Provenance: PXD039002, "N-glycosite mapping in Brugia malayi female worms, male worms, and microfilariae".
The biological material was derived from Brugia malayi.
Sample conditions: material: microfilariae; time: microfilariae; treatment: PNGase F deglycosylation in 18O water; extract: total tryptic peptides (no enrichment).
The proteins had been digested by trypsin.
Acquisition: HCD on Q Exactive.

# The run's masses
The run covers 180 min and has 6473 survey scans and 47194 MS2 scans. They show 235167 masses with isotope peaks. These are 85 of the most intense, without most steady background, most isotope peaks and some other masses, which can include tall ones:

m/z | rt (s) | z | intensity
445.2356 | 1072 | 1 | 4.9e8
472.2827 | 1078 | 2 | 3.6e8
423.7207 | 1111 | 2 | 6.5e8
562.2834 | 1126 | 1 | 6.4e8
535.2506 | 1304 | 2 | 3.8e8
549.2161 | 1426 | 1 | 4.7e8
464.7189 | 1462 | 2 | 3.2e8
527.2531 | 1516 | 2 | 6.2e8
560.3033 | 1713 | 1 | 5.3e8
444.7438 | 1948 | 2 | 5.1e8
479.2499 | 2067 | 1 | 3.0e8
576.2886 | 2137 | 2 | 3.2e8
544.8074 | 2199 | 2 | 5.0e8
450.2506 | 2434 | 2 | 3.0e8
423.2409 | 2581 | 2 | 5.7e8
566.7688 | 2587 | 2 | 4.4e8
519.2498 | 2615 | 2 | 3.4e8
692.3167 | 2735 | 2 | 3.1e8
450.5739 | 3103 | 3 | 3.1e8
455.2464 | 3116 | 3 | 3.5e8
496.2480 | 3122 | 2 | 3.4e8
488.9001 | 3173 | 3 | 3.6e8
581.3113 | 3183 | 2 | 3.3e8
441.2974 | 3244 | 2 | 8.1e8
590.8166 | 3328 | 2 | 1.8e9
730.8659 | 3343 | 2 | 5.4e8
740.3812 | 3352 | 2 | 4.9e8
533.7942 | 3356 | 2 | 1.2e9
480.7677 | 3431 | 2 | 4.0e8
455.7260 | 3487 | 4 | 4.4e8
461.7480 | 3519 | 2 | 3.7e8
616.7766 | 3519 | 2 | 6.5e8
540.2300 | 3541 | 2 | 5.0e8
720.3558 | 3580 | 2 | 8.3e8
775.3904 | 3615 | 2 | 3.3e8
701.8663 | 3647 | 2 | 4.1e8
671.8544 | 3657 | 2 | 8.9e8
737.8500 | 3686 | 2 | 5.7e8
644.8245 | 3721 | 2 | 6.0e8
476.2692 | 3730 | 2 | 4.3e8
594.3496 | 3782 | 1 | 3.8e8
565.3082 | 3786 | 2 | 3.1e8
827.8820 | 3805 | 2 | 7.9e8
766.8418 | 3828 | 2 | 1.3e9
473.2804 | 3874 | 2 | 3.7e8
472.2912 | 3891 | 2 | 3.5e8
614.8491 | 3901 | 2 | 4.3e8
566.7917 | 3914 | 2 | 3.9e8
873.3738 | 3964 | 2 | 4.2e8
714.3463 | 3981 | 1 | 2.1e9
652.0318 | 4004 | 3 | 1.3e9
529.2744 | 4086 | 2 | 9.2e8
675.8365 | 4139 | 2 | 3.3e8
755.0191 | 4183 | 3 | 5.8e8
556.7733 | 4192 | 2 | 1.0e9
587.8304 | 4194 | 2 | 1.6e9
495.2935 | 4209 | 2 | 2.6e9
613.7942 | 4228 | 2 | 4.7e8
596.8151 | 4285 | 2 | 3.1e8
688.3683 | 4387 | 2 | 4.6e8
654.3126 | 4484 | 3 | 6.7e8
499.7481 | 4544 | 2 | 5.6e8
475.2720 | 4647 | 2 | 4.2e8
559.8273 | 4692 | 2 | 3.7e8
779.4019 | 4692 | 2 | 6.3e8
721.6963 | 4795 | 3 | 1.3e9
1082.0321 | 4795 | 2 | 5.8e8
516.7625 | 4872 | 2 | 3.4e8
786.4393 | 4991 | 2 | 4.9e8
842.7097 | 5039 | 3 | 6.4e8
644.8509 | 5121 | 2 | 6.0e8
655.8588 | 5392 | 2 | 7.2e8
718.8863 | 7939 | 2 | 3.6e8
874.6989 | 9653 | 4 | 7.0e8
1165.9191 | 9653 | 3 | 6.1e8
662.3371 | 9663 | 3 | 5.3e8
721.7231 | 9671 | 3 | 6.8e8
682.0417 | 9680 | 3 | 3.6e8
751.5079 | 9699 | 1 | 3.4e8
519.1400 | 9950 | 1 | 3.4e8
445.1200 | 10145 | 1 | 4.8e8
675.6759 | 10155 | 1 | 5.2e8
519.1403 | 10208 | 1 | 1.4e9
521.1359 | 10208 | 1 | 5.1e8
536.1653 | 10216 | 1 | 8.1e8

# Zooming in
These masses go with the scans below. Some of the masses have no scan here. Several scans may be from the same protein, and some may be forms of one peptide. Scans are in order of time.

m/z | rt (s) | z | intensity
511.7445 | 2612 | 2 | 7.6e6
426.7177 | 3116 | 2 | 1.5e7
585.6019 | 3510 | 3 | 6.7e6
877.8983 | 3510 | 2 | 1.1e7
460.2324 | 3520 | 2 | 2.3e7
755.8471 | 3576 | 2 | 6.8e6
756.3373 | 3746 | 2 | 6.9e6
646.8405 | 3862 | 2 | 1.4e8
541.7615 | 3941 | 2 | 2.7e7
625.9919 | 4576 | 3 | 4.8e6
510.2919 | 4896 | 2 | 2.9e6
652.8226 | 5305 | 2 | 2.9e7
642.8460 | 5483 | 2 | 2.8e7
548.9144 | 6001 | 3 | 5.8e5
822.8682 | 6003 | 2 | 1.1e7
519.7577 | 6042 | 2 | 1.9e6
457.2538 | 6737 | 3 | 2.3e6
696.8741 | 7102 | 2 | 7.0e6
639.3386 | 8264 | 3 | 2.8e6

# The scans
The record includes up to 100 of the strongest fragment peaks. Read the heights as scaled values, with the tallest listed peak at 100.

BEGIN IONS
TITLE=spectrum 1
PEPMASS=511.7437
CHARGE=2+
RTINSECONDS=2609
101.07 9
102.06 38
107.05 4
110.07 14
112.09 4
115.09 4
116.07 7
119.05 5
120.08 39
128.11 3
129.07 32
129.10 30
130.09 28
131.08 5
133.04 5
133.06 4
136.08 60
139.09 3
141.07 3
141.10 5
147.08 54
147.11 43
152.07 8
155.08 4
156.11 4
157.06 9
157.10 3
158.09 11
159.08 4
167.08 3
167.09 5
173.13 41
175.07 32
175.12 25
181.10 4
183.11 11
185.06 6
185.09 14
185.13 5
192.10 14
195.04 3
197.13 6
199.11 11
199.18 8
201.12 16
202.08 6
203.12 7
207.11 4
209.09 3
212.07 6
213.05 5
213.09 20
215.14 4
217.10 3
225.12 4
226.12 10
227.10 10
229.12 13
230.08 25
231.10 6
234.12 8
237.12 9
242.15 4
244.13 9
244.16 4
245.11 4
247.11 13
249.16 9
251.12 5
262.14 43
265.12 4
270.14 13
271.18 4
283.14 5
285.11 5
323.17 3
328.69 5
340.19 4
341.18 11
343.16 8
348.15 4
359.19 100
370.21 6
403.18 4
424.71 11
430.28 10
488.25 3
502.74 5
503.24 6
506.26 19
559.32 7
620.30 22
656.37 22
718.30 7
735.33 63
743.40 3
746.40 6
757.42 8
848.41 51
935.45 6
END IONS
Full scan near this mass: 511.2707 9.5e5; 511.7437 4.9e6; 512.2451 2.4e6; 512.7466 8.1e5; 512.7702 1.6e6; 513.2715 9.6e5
Fragment annotation: y(3)+ at 359.19, y(6)+ at 735.33, a(2)+ at 147.08, y(7)+ at 848.41, y(1)+ at 147.11, y(2)+ at 262.14, int. SL-CO at 173.13, imm(F) at 120.08, b(2)+ at 175.07, y(1)-H2O+ at 129.10, y(1)-NH3+ at 130.09, int. DN at 230.08, y(5)+ at 620.30, int. PD at 213.09, y(4)+ at 506.26, int. SL at 201.12, int. PD-CO at 185.09, int. LD at 229.12, b(3)-H2O+ at 270.14, y(3)-H2O+ at 341.18, y(7)++ at 424.71, int. SL-H2O at 183.11, y(2)-H2O+ at 244.13, b(2)-H2O+ at 157.06, int. LDN at 343.16, y(6)-NH3+ at 718.30, y(8)+ at 935.45, p-H2O++ 13C at 503.24, int. DN-CO at 202.08, p-H2O++ at 502.74, y(2)-NH3+ at 245.11, b(4)+ at 403.18, y(4)-H2O+ at 488.25
Interpretation: SSLDNFPDK
P(correct): 0.99
Runners-up: nothing close
Source protein: Alpha-1,4 glucan phosphorylase (bma-pygl-1, A0A0K0JKZ9)

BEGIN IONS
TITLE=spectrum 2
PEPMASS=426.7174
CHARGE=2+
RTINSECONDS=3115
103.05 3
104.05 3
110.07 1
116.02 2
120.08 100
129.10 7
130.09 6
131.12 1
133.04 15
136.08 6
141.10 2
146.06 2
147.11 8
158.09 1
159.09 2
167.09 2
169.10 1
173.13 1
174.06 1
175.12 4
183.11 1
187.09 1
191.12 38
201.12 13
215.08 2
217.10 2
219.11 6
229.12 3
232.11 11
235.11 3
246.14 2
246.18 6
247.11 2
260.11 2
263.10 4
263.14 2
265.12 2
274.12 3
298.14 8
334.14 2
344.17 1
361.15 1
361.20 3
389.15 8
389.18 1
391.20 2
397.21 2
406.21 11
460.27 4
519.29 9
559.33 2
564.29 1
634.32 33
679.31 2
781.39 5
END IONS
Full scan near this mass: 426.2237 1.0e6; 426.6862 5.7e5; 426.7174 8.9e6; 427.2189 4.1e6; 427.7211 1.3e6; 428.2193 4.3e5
Fragment annotation: imm(F) at 120.08, a(2)+ at 191.12, y(5)+ at 634.32, imm(C(cam)) at 133.04, int. DI-CO at 201.12, int. C[+57.0215]V-CO at 232.11, y(3)+ at 406.21, y(4)+ at 519.29, int. DIC[+57.0215] at 389.15, y(1)+ at 147.11, y(1)-H2O+ at 129.10, y(1)-NH3+ at 130.09, y(2)+ at 246.18, b(2)+ at 219.11, y(6)+ at 781.39, int. FD at 263.10, int. DI at 229.12, int. FD-CO at 235.11, int. IC[+57.0215] at 274.12, int. C[+57.0215]V at 260.11, b(3)+ at 334.14, y(6)++ at 391.20, y(3)-NH3+ at 389.18
Interpretation: AFDIC[+57.0215]VK
P(correct): 0.99
Runners-up: nothing close
Source protein: Alpha-1,4 glucan phosphorylase (bma-pygl-1, A0A0K0JKZ9)

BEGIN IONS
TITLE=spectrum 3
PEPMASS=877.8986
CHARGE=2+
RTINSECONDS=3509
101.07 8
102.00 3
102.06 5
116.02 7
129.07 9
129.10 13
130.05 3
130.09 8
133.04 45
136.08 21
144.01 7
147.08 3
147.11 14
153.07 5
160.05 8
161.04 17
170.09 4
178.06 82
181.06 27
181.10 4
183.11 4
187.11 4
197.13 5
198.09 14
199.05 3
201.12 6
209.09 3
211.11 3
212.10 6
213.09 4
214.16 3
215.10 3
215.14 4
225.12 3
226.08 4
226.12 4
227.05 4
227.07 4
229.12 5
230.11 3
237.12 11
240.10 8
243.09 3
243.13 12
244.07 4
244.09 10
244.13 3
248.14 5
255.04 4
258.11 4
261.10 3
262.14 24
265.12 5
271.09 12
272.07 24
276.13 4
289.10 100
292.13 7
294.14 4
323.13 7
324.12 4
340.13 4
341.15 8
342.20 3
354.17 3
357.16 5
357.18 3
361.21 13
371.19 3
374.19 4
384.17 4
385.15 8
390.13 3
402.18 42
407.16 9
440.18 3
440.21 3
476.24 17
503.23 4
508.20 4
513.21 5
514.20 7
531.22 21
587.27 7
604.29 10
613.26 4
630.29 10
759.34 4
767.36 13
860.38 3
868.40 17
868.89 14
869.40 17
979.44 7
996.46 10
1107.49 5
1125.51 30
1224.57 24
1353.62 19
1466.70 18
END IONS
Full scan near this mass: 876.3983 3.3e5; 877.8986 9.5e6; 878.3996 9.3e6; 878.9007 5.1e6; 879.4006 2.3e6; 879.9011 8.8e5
Fragment annotation: b(2)+ at 289.10, a(1)+ at 133.04, b(3)+ at 402.18, y(9)+ at 1125.51, y(2)+ at 262.14, b(2)-NH3+ at 272.07, y(10)+ at 1224.57, imm(Y) at 136.08, b(4)+ at 531.22, y(11)+ at 1353.62, y(12)+ at 1466.70, p-H2O++ 13C at 869.40, y(7)+ at 868.40, y(4)+ at 476.24, p-H2O++ at 868.89, y(1)+ at 147.11, y(6)+ at 767.36, y(1)-H2O+ at 129.10, y(3)+ at 361.21, b(2)-H2O+ at 271.09, int. LE at 243.13, int. TY-CO at 237.12, b(5)+ at 630.29, y(5)+ at 604.29, int. QD at 244.09, y(8)+ at 996.46, int. YQD at 407.16, b(3)-NH3+ at 385.15, int. EQ-H2O at 240.10, imm(Q) at 101.07, y(1)-NH3+ at 130.09, b(4)-NH3+ at 514.20, y(8)-NH3+ at 979.44, y(5)-NH3+ at 587.27, int. YQ at 292.13, int. EV-CO at 201.12, int. QT-H2O at 212.10, y(9)-H2O+ at 1107.49, int. EV at 229.12, imm(E) at 102.06, b(4)-H2O+ at 513.21, int. TY at 265.12, a(4)+ at 503.23, int. EQ at 258.11, int. DV-CO at 187.11, int. LE-CO at 215.14, a(3)+ at 374.19, b(6)+ at 759.34, int. TYQD at 508.20, b(3)-H2O+ at 384.17, b(5)-NH3+ at 613.26, int. LEV at 342.20, int. LE-H2O at 225.12, int. QLE at 371.19, y(2)-H2O+ at 244.13, int. QT at 230.11, int. EV-H2O at 211.11, a(2)+ at 261.10, int. VEQ at 357.18, int. DV at 215.10
Interpretation: C[+57.0215]QLEVEQTYQDVDK
P(correct): 0.99
Runners-up: nothing close
Source protein: Alpha-1,4 glucan phosphorylase (bma-pygl-1, A0A0K0JKZ9)

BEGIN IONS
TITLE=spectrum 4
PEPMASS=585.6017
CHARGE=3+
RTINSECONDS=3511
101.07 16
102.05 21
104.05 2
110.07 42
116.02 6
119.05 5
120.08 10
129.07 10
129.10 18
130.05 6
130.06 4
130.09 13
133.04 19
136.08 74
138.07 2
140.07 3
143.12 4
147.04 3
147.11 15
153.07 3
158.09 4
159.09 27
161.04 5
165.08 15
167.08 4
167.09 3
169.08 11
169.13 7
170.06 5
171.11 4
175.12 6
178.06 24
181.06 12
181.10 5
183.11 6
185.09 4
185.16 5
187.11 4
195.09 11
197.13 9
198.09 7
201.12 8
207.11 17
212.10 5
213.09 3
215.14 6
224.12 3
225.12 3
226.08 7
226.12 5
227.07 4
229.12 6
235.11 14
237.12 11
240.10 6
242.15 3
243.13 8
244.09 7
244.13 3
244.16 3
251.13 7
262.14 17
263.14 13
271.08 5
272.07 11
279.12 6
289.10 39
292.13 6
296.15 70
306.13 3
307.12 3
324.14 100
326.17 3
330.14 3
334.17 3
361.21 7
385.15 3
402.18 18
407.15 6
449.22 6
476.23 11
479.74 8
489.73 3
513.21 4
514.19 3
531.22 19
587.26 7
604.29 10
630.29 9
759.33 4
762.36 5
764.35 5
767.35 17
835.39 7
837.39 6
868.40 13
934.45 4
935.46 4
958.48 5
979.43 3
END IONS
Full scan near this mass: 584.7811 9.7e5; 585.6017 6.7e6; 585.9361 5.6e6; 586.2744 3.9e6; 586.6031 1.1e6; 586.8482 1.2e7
The same neutral mass as scan 3, at another charge and at about the same time. Shared peaks include scan 3's b(6)+, y(1)+, y(2)+, y(3)+, y(4)+, y(5)+, y(6)+ and y(7)+.
Fragment annotation: imm(Y) at 136.08, b(2)+ at 289.10, imm(E) at 102.05, a(1)+ at 133.04, b(4)+ at 531.22, b(3)+ at 402.18, y(1)-H2O+ at 129.10, y(6)+ at 767.35, y(2)+ at 262.14, imm(Q) at 101.07, y(1)+ at 147.11, y(1)-NH3+ at 130.09, y(7)+ at 868.40, y(4)+ at 476.23, b(2)-NH3+ at 272.07, y(5)+ at 604.29, b(5)+ at 630.29, y(3)+ at 361.21, y(5)-NH3+ at 587.26, int. YQD at 407.15, b(2)-H2O+ at 271.08, b(6)+ at 759.33, b(4)-H2O+ at 513.21, b(3)-NH3+ at 385.15, y(8)-NH3+ at 979.43, y(8)-H2O++ at 489.73, y(2)-H2O+ at 244.13, b(4)-NH3+ at 514.19
Interpretation: C[+57.0215]QLEVEQTYQDVDK
P(correct): 0.99
Runners-up: nothing close
Source protein: Alpha-1,4 glucan phosphorylase (bma-pygl-1, A0A0K0JKZ9)

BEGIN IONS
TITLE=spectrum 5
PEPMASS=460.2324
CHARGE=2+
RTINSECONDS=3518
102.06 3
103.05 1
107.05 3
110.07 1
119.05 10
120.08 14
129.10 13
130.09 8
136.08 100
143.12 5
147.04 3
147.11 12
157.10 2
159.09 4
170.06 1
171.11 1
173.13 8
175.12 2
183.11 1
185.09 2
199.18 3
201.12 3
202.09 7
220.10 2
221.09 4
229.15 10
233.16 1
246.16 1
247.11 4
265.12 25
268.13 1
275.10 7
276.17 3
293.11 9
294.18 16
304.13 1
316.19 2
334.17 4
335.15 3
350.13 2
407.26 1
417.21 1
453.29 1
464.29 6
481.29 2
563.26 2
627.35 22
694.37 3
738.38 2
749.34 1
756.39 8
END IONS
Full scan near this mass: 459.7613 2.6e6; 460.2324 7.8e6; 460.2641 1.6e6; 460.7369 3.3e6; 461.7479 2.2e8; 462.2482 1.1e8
Fragment annotation: imm(Y) at 136.08, a(2)+ at 265.12, y(5)+ at 627.35, y(2)+ at 294.18, imm(F) at 120.08, y(1)-H2O+ at 129.10, y(1)+ at 147.11, b(2)+ at 293.11, y(1)-NH3+ at 130.09, y(6)+ at 756.39, b(2)-H2O+ at 275.10, y(4)+ at 464.29, int. GI-CO at 143.12, int. YG at 221.09, int. YGI at 334.17, imm(E) at 102.06, y(2)-H2O+ at 276.17, y(6)-H2O+ at 738.38, int. EYG at 350.13, y(3)+ at 407.26, int. GI at 171.11
Interpretation: YEYGIFK
P(correct): 0.99
Runners-up: nothing close
Source protein: Alpha-1,4 glucan phosphorylase (bma-pygl-1, A0A0K0JKZ9)

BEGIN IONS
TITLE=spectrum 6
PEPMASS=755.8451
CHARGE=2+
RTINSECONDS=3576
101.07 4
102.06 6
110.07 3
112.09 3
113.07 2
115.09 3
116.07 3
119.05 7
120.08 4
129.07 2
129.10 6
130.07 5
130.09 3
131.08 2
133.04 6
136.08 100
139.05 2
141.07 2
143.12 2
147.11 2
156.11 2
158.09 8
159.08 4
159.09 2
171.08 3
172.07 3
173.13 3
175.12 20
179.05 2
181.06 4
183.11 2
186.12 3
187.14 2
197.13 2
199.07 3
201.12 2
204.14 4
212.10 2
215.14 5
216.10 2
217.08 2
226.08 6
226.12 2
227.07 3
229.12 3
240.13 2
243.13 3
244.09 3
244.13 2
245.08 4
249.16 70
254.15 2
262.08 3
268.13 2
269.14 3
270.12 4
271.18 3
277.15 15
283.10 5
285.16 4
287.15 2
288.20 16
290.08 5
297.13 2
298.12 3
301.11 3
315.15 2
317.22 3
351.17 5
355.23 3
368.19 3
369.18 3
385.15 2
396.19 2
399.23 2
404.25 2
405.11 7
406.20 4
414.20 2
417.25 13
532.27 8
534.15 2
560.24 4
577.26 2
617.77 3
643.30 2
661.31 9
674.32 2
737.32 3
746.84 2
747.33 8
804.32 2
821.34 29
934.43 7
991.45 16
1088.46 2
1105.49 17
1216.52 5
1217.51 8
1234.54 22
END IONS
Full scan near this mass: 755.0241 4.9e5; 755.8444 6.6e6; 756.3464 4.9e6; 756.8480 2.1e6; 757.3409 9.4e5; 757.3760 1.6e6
Fragment annotation: imm(Y) at 136.08, a(2)+ at 249.16, y(6)+ at 821.34, y(10)+ at 1234.54, y(1)+ at 175.12, y(9)+ at 1105.49, y(2)+ at 288.20, y(8)+ at 991.45, b(2)+ at 277.15, y(3)+ at 417.25, y(5)+ at 661.31, y(4)+ at 532.27, p-NH3++ at 747.33, y(10)-NH3+ at 1217.51, y(1)-NH3+ at 158.09, int. C[+57.0215]ED at 405.11, y(7)+ at 934.43, imm(C(cam)) at 133.04, int. EN-H2O at 226.08, imm(E) at 102.06, int. IE-CO at 215.14, int. ENG-H2O at 283.10, int. C[+57.0215]E at 290.08, y(10)-H2O+ at 1216.52, b(5)-NH3+ at 560.24, int. ED at 245.08, b(3)+ at 406.20, int. NGL at 285.16, int. NG at 172.07, int. ENG at 301.11, int. IE at 243.13, int. EN at 244.09, y(10)++ at 617.77, imm(R-NH3) at 112.09, int. ED-H2O at 227.07, int. C[+57.0215]E-CO at 262.08, y(2)-NH3+ at 271.18, y(5)-H2O+ at 643.30, int. C[+57.0215]EDE at 534.15, p-H2O++ at 746.84, y(3)-H2O+ at 399.23, y(9)-NH3+ at 1088.46, int. ED-CO at 217.08, y(6)-NH3+ at 804.32, b(5)+ at 577.26, int. IENG at 414.20, int. EN-CO at 216.10, y(11)++ at 674.32
Interpretation: YIENGLC[+57.0215]EDELR
P(correct): 0.99
Runners-up: nothing close
Source protein: Tetraspanin (Bma-tsp-9, A3FM24)

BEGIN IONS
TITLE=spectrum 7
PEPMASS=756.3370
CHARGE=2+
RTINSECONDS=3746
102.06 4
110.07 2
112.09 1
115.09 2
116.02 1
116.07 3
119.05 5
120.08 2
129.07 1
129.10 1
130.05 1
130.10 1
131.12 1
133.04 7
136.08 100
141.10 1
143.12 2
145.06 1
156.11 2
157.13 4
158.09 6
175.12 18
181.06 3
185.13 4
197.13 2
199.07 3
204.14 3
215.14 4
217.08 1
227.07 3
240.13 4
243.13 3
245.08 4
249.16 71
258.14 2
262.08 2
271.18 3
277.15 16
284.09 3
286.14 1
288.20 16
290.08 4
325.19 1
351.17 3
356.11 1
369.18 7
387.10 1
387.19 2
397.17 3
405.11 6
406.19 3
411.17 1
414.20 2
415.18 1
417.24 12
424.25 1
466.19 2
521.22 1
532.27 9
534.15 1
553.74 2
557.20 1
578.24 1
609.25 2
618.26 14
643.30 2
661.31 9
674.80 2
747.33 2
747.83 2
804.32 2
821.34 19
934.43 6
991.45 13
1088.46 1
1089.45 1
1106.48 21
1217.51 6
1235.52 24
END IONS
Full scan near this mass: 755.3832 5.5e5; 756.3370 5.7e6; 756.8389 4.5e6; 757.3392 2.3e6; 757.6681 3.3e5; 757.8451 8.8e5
Against scan 6, the neutral mass is about 0.98 Da heavier. Recurring here: scan 6's y(1)+, y(2)+, y(3)+, y(4)+, y(5)+, y(6)+, y(7)+ and y(8)+. Moved by the same mass, divided by the ion's charge: that scan's b(5)+ to 578.24, y(9)+ to 1106.48, y(10)+ to 1235.52, y(10)++ to 618.26, y(11)++ to 674.80.
Fragment annotation: imm(Y) at 136.08, a(2)+ at 249.16, y(10)+ at 1235.52, y(9)+ at 1106.48, y(6)+ at 821.34, y(1)+ at 175.12, y(2)+ at 288.20, b(2)+ at 277.15, y(10)++ at 618.26, y(8)+ at 991.45, y(3)+ at 417.24, y(5)+ at 661.31, y(4)+ at 532.27, imm(C(cam)) at 133.04, int. C[+57.0215]ED at 405.11, y(10)-H2O+ at 1217.51, y(1)-NH3+ at 158.09, y(7)+ at 934.43, int. C[+57.0215]E at 290.08, imm(E) at 102.06, int. IE-CO at 215.14, int. EN[+0.9840] at 245.08, y(2)-NH3+ at 271.18, b(3)+ at 406.19, int. EN[+0.9840]-H2O at 227.07, int. IE at 243.13, int. C[+57.0215]E-CO at 262.08, p-H2O++ 13C at 747.83, p-H2O++ at 747.33, y(10)-H2O++ at 609.25, y(5)-H2O+ at 643.30, y(9)++ at 553.74, y(6)-NH3+ at 804.32, y(11)++ at 674.80, int. N[+0.9840]GL at 286.14, imm(R-NH3) at 112.09, int. C[+57.0215]ED-H2O at 387.10, y(9)-H2O+ at 1088.46, y(6)++ at 411.17, y(9)-NH3+ at 1089.45, b(4)+ at 521.22, int. IEN[+0.9840]G at 415.18, int. EN[+0.9840]-CO at 217.08, int. C[+57.0215]EDE at 534.15, b(5)+ at 578.24
Interpretation: YIEN[+0.9840]GLC[+57.0215]EDELR
P(correct): 0.99
Runners-up: nothing close
Source protein: Tetraspanin (Bma-tsp-9, A3FM24)

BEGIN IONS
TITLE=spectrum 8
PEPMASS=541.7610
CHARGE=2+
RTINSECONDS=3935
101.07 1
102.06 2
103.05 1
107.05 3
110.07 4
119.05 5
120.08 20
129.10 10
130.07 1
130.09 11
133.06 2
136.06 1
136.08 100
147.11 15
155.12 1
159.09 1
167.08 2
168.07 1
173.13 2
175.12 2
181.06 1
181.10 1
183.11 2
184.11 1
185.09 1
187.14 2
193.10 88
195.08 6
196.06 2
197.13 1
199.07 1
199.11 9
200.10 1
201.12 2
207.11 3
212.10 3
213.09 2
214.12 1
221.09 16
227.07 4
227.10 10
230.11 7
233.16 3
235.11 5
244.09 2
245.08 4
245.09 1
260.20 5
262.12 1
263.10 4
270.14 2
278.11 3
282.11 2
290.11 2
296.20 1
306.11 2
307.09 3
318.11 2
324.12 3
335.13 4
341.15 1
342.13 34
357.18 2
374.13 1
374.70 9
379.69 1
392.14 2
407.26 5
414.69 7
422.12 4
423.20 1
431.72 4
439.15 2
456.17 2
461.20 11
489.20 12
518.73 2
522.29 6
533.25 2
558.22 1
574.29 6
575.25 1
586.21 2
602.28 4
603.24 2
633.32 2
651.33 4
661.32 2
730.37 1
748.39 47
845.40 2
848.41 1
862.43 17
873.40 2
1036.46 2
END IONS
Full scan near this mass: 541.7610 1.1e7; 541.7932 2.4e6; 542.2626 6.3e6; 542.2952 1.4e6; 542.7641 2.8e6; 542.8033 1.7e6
Fragment annotation: imm(Y) at 136.08, a(2)+ at 193.10, y(6)+ at 748.39, int. PED at 342.13, imm(F) at 120.08, y(7)+ at 862.43, b(2)+ at 221.09, y(1)+ at 147.11, int. PEDF at 489.20, y(1)-NH3+ at 130.09, y(1)-H2O+ at 129.10, int. PE at 227.10, int. PE-CO at 199.11, y(6)++ at 374.70, y(4)+ at 522.29, y(3)+ at 407.26, int. DF-CO at 235.11, y(2)+ at 260.20, int. ED at 245.08, y(7)++ at 431.72, int. DF at 263.10, y(5)+ at 651.33, int. PEDFI at 602.28, b(3)+ at 335.13, int. ED-H2O at 227.07, int. YN at 278.11, int. PED-H2O at 324.12, int. NP at 212.10, y(5)-H2O+ at 633.32, int. NPED at 456.17, p-NH3++ at 533.25, y(7)-NH3+ at 845.40, b(3)-NH3+ at 318.11, int. EDF at 392.14, imm(E) at 102.06, y(7)-NH3++ at 423.20, y(6)-H2O+ at 730.37, int. NP-CO at 184.11, int. EDF-H2O at 374.13, int. NPE at 341.15
Interpretation: GYNPEDFIK
P(correct): 0.99
Runners-up: nothing close
Source protein: Alpha-1,4 glucan phosphorylase (bma-pygl-1, A0A0K0JKZ9)

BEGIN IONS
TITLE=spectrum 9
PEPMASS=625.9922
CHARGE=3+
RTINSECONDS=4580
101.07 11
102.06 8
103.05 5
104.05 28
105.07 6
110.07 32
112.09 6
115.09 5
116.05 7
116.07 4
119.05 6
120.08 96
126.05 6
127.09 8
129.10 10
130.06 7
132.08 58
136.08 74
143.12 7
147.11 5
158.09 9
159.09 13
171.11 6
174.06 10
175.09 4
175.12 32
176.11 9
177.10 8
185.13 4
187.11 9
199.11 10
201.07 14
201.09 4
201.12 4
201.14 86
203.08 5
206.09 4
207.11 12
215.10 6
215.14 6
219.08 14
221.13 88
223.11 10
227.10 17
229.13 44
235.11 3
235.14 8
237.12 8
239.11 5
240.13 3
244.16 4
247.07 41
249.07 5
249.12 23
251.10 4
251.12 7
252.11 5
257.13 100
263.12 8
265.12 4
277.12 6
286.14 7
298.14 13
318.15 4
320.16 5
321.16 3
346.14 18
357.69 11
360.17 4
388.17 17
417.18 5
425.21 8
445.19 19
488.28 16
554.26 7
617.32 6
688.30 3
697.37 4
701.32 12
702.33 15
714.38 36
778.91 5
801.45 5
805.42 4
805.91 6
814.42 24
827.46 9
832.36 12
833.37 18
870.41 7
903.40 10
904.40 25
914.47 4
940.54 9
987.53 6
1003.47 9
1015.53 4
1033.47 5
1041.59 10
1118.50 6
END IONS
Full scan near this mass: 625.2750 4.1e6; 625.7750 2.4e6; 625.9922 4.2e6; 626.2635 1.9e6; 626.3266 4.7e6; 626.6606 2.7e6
Fragment annotation: imm(F) at 120.08, a(2)+ at 221.13, imm(Y) at 136.08, y(6)+ at 714.38, y(1)+ at 175.12, imm(H) at 110.07, y(14)++ at 814.42, b(2)+ at 249.12, y(4)+ at 488.28, int. PEA at 298.14, y(6)++ at 357.69, y(9)+ at 1041.59, y(1)-NH3+ at 158.09, y(7)+ at 827.46, y(8)+ at 940.54, imm(E) at 102.06, imm(R-NH3) at 112.09, y(14)-NH3++ at 805.91, y(5)+ at 617.32, y(13)++ at 778.91, b(3)+ at 320.16, y(14)-H2O++ at 805.42, y(12)++ at 697.37
Interpretation: TFAYTNHTLLPEALER
P(correct): 0.99
Runners-up: nothing close
Source protein: Alpha-1,4 glucan phosphorylase (bma-pygl-1, A0A0K0JKZ9)
Further peaks fit a co-eluting peptide: MDVAMFESYR (2+), giving b(2)+ at 247.07, b(3)+ at 346.14, b(4)+ at 417.18, y(3)+ at 425.21, y(4)+ at 554.26, y(5)+ at 701.32, y(6)+ at 832.36, y(7)+ at 903.40

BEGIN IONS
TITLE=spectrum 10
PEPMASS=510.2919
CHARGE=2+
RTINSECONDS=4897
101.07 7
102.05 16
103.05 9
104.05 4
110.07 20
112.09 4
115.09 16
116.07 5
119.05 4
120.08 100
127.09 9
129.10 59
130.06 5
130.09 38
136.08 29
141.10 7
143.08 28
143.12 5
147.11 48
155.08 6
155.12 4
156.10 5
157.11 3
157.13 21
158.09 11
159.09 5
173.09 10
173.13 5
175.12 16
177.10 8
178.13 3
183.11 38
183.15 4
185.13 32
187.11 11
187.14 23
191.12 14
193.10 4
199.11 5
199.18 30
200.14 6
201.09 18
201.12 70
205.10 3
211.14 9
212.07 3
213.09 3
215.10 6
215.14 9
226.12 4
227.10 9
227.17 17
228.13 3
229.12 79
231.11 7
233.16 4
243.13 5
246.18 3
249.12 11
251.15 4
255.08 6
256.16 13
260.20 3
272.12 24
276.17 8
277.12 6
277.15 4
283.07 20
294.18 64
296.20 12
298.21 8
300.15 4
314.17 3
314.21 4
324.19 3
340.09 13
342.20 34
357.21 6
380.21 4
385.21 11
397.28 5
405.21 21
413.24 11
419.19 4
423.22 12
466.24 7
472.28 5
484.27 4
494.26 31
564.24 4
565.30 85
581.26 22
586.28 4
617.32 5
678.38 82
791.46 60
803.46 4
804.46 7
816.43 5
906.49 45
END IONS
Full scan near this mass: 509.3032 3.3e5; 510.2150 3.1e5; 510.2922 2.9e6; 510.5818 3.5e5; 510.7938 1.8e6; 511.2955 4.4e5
Fragment annotation: imm(F) at 120.08, y(5)+ at 565.30, y(6)+ at 678.38, b(2)+ at 229.12, a(2)+ at 201.12, y(2)+ at 294.18, y(7)+ at 791.46, y(1)-H2O+ at 129.10, y(1)+ at 147.11, y(8)+ at 906.49, y(1)-NH3+ at 130.09, b(3)+ at 342.20, int. LA at 185.13, y(4)+ at 494.26, int. IL-CO at 199.18, int. AA at 143.08, int. AAE at 272.12, int. LA-CO at 157.13, y(3)-H2O+ at 405.21, int. AE at 201.09, int. IL at 227.17, imm(E) at 102.05, int. AA-CO at 115.09, int. LAA at 256.16, y(3)+ at 423.22, int. LAAE at 385.21, int. DILA at 413.24, int. EF-CO at 249.12, int. AE-CO at 173.09, y(2)-H2O+ at 276.17, int. ILA at 298.21, int. EF at 277.12, int. AAEF at 419.19, a(3)+ at 314.21, y(2)-NH3+ at 277.15, b(3)-H2O+ at 324.19
Interpretation: LDILAAEFK
P(correct): 0.99
Runners-up: nothing close
Source protein: BMA-CSN-1, isoform b (bma-csn-1, A0A0J9XYU0)

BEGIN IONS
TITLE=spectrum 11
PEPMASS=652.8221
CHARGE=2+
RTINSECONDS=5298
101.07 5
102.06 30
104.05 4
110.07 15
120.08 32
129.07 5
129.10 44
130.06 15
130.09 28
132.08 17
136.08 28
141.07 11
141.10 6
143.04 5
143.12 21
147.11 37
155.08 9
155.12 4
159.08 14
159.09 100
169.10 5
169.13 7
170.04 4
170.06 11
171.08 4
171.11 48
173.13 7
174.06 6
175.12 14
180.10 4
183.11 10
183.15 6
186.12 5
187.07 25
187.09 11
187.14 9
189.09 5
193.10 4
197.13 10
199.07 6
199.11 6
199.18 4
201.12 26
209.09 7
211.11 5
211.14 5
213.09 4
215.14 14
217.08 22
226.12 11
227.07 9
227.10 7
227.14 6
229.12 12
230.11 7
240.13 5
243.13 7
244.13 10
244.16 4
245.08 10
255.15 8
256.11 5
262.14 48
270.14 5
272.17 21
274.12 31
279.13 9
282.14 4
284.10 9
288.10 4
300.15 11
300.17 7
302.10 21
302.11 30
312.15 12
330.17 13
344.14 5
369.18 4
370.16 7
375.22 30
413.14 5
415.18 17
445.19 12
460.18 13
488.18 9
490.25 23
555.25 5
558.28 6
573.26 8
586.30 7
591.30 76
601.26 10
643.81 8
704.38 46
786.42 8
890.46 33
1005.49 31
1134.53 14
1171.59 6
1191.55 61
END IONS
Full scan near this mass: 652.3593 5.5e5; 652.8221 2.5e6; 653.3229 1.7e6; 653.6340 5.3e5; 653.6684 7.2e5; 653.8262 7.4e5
Fragment annotation: imm(W) at 159.09, y(5)+ at 591.30, y(10)+ at 1191.55, b(2)+ at 171.11, y(2)+ at 262.14, y(6)+ at 704.38, y(1)-H2O+ at 129.10, y(1)+ at 147.11, y(7)+ at 890.46, y(8)+ at 1005.49, int. DW-CO at 274.12, y(3)+ at 375.22, int. DW at 302.11, imm(E) at 102.06, y(1)-NH3+ at 130.09, int. DL-CO at 201.12, int. GE at 187.07, y(4)+ at 490.25, int. TD at 217.08, a(2)+ at 143.12, int. WI-CO at 272.17, int. GED at 302.10, b(4)+ at 415.18, int. IT at 215.14, int. GE-CO at 159.08, y(9)+ at 1134.53, int. ITD at 330.17, int. ITD-H2O at 312.15, int. TDLD at 445.19, int. DL at 229.12, b(3)+ at 300.15, int. IT-H2O at 197.13, int. ED at 245.08, b(5)+ at 601.26, y(2)-H2O+ at 244.13, int. ED-H2O at 227.07, int. GEDW at 488.18, int. IT-CO at 187.14, p-H2O++ at 643.81, a(5)+ at 573.26, int. WI at 300.17, int. TD-H2O at 199.07, int. DLD at 344.14, int. TD-CO at 189.09, b(3)-H2O+ at 282.14
Interpretation: IGEDWITDLDK
P(correct): 0.99
Runners-up: nothing close
Source protein: Alpha-1,4 glucan phosphorylase (bma-pygl-1, A0A0K0JKZ9)

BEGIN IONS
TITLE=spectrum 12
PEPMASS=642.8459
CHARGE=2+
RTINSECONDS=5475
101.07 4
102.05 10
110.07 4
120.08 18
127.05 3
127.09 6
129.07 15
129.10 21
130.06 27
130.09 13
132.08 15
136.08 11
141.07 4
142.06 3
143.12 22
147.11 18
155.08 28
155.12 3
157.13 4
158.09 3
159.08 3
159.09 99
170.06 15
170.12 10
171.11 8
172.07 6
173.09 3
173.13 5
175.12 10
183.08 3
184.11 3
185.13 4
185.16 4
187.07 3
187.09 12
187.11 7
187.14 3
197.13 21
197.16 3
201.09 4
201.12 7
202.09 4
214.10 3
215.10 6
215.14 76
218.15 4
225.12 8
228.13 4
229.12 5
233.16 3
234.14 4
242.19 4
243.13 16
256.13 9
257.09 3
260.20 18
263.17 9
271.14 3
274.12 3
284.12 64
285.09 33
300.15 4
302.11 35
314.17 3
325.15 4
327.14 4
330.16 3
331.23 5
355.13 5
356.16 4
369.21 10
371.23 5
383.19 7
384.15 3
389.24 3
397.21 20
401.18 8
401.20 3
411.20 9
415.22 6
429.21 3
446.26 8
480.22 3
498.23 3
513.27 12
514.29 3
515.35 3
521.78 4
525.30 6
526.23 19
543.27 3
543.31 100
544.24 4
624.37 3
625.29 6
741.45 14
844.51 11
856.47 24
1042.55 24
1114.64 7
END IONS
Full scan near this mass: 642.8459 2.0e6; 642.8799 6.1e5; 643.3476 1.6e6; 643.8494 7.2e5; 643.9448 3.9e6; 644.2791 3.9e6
Fragment annotation: y(5)+ at 543.31, imm(W) at 159.09, a(2)+ at 215.14, int. PGE at 284.12, int. WD at 302.11, int. PG at 155.08, y(8)+ at 856.47, y(9)+ at 1042.55, int. VP at 197.13, y(1)-H2O+ at 129.10, int. PGEL at 397.21, b(4)-H2O+ at 526.23, y(1)+ at 147.11, y(2)+ at 260.20, b(2)+ at 243.13, y(7)+ at 741.45, y(1)-NH3+ at 130.09, y(9)-NH3++ at 513.27, a(1)+ at 102.05, b(3)-H2O+ at 411.20, y(4)+ at 446.26, int. WDV at 401.18, b(2)-H2O+ at 225.12, int. DV-CO at 187.11, int. VPGE at 383.19, y(5)-H2O+ at 525.30, int. PG-CO at 127.09, int. DV at 215.10, b(5)-H2O+ at 625.29, y(7)++ at 371.23, b(4)+ at 544.24, y(9)++ at 521.78, int. GEL at 300.15, y(2)-H2O+ at 242.19, b(3)+ at 429.21, int. GE at 187.07, int. WD-CO at 274.12, int. DVV at 314.17, y(6)-H2O+ at 624.37, y(3)+ at 389.24
Interpretation: EIWDVVPGELK
P(correct): 0.99
Runners-up: nothing close
Source protein: Alpha-1,4 glucan phosphorylase (bma-pygl-1, A0A0K0JKZ9)

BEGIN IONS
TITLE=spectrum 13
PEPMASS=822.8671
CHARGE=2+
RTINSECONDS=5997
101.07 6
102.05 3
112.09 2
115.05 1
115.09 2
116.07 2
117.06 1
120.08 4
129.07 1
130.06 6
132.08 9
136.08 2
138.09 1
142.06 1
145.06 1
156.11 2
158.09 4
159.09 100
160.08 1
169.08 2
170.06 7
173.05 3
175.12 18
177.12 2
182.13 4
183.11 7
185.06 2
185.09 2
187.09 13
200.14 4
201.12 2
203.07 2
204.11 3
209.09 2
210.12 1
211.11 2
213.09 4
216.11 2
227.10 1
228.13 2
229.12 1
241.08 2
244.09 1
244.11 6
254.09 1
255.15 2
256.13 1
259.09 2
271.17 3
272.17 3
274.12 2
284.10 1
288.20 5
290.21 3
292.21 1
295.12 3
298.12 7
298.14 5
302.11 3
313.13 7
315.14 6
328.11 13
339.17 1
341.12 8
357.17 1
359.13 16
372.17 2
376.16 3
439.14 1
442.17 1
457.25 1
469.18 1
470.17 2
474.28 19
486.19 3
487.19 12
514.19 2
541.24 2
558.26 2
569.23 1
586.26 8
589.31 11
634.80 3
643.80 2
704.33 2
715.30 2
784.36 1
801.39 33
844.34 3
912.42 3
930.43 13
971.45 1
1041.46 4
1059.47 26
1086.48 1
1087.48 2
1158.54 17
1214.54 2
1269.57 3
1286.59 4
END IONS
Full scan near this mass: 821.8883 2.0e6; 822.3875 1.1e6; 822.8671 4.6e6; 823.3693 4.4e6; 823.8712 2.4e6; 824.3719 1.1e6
Fragment annotation: imm(W) at 159.09, y(6)+ at 801.39, y(8)+ at 1059.47, y(3)+ at 474.28, y(1)+ at 175.12, y(9)+ at 1158.54, b(3)+ at 359.13, y(7)+ at 930.43, int. PDD at 328.11, b(4)+ at 487.19, y(4)+ at 589.31, b(5)+ at 586.26, b(3)-H2O+ at 341.12, int. WQ at 315.14, int. GW at 244.11, imm(Q) at 101.07, y(2)+ at 288.20, y(8)-H2O+ at 1041.46, int. QV-CO at 200.14, int. PD at 213.09, y(1)-NH3+ at 158.09, y(10)+ at 1286.59, b(7)+ at 844.34, y(2)-NH3+ at 271.17, y(10)-H2O++ at 634.80, int. DW at 302.11, y(7)-H2O+ at 912.42, imm(E) at 102.05, b(2)+ at 173.05, y(10)-NH3+ at 1269.57, b(6)+ at 715.30, int. EP-H2O at 209.09, int. VE-H2O at 211.11, y(10)++ at 643.80, int. PDDW at 514.19, int. QV at 228.13, int. GW-CO at 216.11, int. VE-CO at 201.12, int. GWQ at 372.17, int. EE-H2O at 241.08, int. DW-CO at 274.12, a(5)+ at 558.26, int. PD-CO at 185.09, imm(R-NH3) at 112.09, int. EE at 259.09, y(5)+ at 704.33, b(4)-NH3+ at 470.17, a(2)+ at 145.06, b(5)-NH3+ at 569.23, y(6)-NH3+ at 784.36, y(3)-NH3+ at 457.25, int. QVE-H2O at 339.17, int. QVE at 357.17, int. VE at 229.12, b(4)-H2O+ at 469.18, int. EP at 227.10
Interpretation: DGWQVEEPDDWLR
P(correct): 0.99
Runners-up: nothing close
Source protein: Alpha-1,4 glucan phosphorylase (bma-pygl-1, A0A0K0JKZ9)

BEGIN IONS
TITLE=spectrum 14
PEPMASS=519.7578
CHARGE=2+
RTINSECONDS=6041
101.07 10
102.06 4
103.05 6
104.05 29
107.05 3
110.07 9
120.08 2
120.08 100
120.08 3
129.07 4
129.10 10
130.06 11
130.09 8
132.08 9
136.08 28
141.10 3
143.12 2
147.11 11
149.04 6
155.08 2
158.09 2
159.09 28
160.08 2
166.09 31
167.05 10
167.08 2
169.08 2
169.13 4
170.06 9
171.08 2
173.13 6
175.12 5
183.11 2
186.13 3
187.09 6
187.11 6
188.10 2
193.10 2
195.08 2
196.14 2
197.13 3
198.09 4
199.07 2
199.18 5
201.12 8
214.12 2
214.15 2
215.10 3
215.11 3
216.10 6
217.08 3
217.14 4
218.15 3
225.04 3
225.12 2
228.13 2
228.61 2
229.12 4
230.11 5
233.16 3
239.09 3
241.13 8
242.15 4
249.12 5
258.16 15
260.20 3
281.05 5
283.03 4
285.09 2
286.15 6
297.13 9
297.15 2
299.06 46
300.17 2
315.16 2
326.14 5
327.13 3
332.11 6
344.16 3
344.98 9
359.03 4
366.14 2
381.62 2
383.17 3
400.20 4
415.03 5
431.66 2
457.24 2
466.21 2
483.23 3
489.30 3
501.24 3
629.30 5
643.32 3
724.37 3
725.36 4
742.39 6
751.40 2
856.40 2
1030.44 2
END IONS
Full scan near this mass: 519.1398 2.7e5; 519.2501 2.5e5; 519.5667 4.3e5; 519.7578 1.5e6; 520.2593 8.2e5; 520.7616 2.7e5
Fragment annotation: imm(F) at 120.08, y(1)+ at 166.09, imm(M) at 104.05, imm(W) at 159.09, a(2)+ at 258.16, imm(Q) at 101.07, y(2)+ at 297.13, b(2)+ at 286.15, b(6)+ at 742.39, b(5)+ at 629.30, int. NTQ-H2O at 326.14, b(3)+ at 400.20, b(6)-NH3+ at 725.36, int. NTQ at 344.16, b(6)-H2O+ at 724.37, b(4)+ at 501.24, b(4)-H2O+ at 483.23, b(3)-NH3+ at 383.17, int. VNT-H2O at 297.15, int. NTQL at 457.24, b(7)-NH3+ at 856.40, int. VNT at 315.16
Interpretation: WVNTQLMF
P(correct): 0.85
Runners-up: nothing close
Source protein: Alpha-1,4 glucan phosphorylase (bma-pygl-1, A0A0K0JKZ9)

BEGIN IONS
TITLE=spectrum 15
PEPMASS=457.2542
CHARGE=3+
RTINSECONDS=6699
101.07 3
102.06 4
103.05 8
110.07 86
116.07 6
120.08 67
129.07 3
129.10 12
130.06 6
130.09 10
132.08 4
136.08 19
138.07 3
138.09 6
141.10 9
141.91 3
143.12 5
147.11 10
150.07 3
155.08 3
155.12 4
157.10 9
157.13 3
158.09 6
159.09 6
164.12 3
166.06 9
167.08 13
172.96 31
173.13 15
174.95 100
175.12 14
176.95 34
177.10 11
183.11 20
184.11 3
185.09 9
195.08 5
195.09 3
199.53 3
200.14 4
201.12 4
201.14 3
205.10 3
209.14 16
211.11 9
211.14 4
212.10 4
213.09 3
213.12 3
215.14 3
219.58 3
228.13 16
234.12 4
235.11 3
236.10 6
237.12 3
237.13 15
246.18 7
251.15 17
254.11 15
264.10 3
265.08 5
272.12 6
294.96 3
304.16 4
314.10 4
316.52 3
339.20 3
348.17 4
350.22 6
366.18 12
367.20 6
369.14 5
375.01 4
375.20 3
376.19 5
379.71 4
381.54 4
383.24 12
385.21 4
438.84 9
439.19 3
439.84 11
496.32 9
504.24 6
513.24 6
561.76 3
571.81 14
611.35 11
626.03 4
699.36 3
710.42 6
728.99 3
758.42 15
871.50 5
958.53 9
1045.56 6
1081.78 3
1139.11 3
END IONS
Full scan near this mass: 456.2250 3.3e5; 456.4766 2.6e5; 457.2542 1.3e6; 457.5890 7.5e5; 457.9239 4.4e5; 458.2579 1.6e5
Fragment annotation: imm(H) at 110.07, imm(F) at 120.08, b(2)+ at 228.13, y(6)+ at 758.42, int. PSS-H2O at 254.11, y(10)++ at 571.81, int. DIH at 366.18, y(1)-H2O+ at 129.10, y(3)+ at 383.24, y(5)+ at 611.35, y(1)-NH3+ at 130.09, y(1)+ at 147.11, b(2)-NH3+ at 211.11, y(4)+ at 496.32, y(8)+ at 958.53, y(2)+ at 246.18, int. IHV at 350.22, y(9)+ at 1045.56, int. FDIH at 513.24, int. PSS at 272.12, y(7)+ at 871.50, int. IFD at 376.19, a(2)+ at 200.14, y(6)++ at 379.71, int. PSSI at 385.21, y(10)+++ at 381.54
Interpretation: INPSSIFDIHVK
P(correct): 0.99
Runners-up: nothing close
Source protein: Alpha-1,4 glucan phosphorylase (bma-pygl-1, A0A0K0JKZ9)

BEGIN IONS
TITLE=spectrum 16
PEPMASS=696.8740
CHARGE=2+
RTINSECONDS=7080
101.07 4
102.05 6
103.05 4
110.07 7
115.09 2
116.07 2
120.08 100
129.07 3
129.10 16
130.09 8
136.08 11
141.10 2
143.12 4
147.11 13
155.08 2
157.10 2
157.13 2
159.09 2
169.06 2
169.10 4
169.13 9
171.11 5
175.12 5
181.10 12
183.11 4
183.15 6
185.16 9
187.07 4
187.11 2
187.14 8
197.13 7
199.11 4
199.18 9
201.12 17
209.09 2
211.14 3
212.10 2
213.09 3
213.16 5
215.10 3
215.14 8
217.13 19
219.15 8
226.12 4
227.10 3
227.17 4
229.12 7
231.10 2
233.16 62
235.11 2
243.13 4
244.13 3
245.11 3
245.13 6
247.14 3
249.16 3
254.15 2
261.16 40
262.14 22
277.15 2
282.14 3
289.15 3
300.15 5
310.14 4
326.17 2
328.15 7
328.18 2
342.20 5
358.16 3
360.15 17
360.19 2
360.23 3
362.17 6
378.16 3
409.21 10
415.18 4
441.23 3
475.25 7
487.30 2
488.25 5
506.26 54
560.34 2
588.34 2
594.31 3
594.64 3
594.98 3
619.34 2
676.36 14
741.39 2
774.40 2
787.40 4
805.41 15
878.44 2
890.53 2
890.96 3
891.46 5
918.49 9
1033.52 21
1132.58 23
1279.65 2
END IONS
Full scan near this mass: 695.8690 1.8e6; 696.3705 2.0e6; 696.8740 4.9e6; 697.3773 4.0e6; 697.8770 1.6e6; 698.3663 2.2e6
Fragment annotation: imm(F) at 120.08, a(2)+ at 233.16, y(4)+ at 506.26, b(2)+ at 261.16, y(10)+ at 1132.58, y(2)+ at 262.14, y(9)+ at 1033.52, int. PF-CO at 217.13, int. DI-CO at 201.12, int. PFD at 360.15, y(1)-H2O+ at 129.10, y(7)+ at 805.41, y(6)+ at 676.36, y(1)+ at 147.11, y(3)+ at 409.21, y(8)+ at 918.49, y(1)-NH3+ at 130.09, int. FV-CO at 219.15, int. IE-CO at 215.14, b(4)+ at 475.25, int. DI at 229.12, imm(E) at 102.05, int. FVD at 362.17, int. PF at 245.13, int. LP-CO at 183.15, int. IEG at 300.15, int. GL at 171.11, y(4)-H2O+ at 488.25, int. IE at 243.13, int. EG at 187.07, int. DIEG at 415.18, int. GL-CO at 143.12, y(7)-H2O+ at 787.40, int. VD at 215.10, int. LP at 211.14, y(2)-H2O+ at 244.13, int. DIE at 358.16, int. IEG-H2O at 282.14, int. FV at 247.14, y(2)-NH3+ at 245.11, b(3)+ at 360.23, b(7)+ at 774.40, a(5)+ at 560.34, int. VD-CO at 187.11, y(5)+ at 619.34, int. VDI at 328.18, b(5)+ at 588.34, y(11)+ at 1279.65, int. EG-H2O at 169.06
Interpretation: LFVDIEGLPFDK
P(correct): 0.99
Runners-up: nothing close
Source protein: Alpha-1,4 glucan phosphorylase (bma-pygl-1, A0A0K0JKZ9)

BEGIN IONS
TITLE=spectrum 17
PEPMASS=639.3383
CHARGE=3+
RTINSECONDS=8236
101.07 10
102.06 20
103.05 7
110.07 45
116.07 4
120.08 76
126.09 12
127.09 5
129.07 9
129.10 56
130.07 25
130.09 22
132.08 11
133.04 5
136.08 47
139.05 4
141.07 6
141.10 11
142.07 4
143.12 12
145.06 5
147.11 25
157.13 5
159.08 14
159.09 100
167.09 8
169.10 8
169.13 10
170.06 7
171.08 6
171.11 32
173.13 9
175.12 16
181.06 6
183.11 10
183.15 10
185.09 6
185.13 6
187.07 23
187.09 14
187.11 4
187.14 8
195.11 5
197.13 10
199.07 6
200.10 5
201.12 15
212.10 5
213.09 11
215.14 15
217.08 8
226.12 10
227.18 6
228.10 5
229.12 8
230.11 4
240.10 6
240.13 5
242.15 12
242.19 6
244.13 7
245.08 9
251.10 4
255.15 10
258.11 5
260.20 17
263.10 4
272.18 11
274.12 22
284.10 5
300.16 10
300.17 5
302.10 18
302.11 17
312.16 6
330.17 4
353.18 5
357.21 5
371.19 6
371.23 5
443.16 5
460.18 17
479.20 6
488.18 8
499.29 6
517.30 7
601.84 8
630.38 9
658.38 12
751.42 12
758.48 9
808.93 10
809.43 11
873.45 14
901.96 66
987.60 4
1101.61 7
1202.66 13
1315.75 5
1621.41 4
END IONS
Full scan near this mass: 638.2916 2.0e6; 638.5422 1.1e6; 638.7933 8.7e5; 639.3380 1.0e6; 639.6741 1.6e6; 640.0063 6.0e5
Compared with scan 11, this peptide measures about 611.36 Da heavier. Recurring here: that scan's b(2)+, b(3)+ and y(1)+. Moved by the same mass: scan 11's y(4)+ to 1101.61 (y(9)+ here), y(5)+ to 1202.66 (y(10)+ here), y(6)+ to 1315.75 (y(11)+ here).
Fragment annotation: imm(W) at 159.09, y(15)++ at 901.96, y(1)-H2O+ at 129.10, b(2)+ at 171.11, y(1)+ at 147.11, y(1)-NH3+ at 130.09, imm(E) at 102.06, int. GED at 302.10, y(2)+ at 260.20, y(14)++ at 873.45, y(10)+ at 1202.66, y(11)++ at 658.38, y(12)++ at 751.42, a(2)+ at 143.12, y(13)++ 13C at 809.43, imm(Q) at 101.07, b(3)+ at 300.16, y(13)++ at 808.93, y(5)+ at 630.38, y(6)+ at 758.48, y(10)++ at 601.84, int. GEDW at 488.18, y(9)+ at 1101.61, y(4)+ at 517.30, int. LQE at 371.19, y(4)-H2O+ at 499.29, y(2)-H2O+ at 242.19, int. ITD-H2O at 312.16, int. LDK at 357.21, y(3)-H2O+ at 371.23, y(11)+ at 1315.75, int. LQE-H2O at 353.18, int. ITD at 330.17
Interpretation: IGEDWITDLDKLQELK
P(correct): 0.99
Runners-up: nothing close
Source protein: Alpha-1,4 glucan phosphorylase (bma-pygl-1, A0A0K0JKZ9)

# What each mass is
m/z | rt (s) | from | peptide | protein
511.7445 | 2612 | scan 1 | SSLDNFPDK | bma-pygl-1
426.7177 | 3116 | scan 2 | AFDIC[+57.0215]VK | bma-pygl-1
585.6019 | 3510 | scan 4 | C[+57.0215]QLEVEQTYQDVDK | bma-pygl-1
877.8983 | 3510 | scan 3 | C[+57.0215]QLEVEQTYQDVDK | bma-pygl-1
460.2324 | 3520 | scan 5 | YEYGIFK | bma-pygl-1
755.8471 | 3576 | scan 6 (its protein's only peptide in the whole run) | YIENGLC[+57.0215]EDELR | Bma-tsp-9 (rests on one peptide)
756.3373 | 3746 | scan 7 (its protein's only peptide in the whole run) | YIEN[+0.9840]GLC[+57.0215]EDELR | Bma-tsp-9 (rests on one peptide)
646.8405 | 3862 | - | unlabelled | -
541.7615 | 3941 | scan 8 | GYNPEDFIK | bma-pygl-1
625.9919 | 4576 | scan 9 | TFAYTNHTLLPEALER | bma-pygl-1
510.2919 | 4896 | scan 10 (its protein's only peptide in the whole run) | LDILAAEFK | bma-csn-1 (rests on one peptide)
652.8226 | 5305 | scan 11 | IGEDWITDLDK | bma-pygl-1
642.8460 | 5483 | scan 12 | EIWDVVPGELK | bma-pygl-1
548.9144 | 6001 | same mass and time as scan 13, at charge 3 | DGWQVEEPDDWLR | bma-pygl-1
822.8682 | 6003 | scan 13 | DGWQVEEPDDWLR | bma-pygl-1
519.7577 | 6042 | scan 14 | WVNTQLMF | bma-pygl-1
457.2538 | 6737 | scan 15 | INPSSIFDIHVK | bma-pygl-1
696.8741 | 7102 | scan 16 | LFVDIEGLPFDK | bma-pygl-1
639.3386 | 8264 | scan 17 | IGEDWITDLDKLQELK | bma-pygl-1

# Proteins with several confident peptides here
- Scans 1, 2, 3, 4, 5, 8, 9, 11, 12, 13, 14, 15, 16 and 17: 13 peptides of Alpha-1,4 glucan phosphorylase (bma-pygl-1, A0A0K0JKZ9). These scans cover residues 161-167, 172-184, 216-223, 325-333, 353-387, 511-526, 561-572, 729-737, 787-800 and 827-837 of its 854 residues.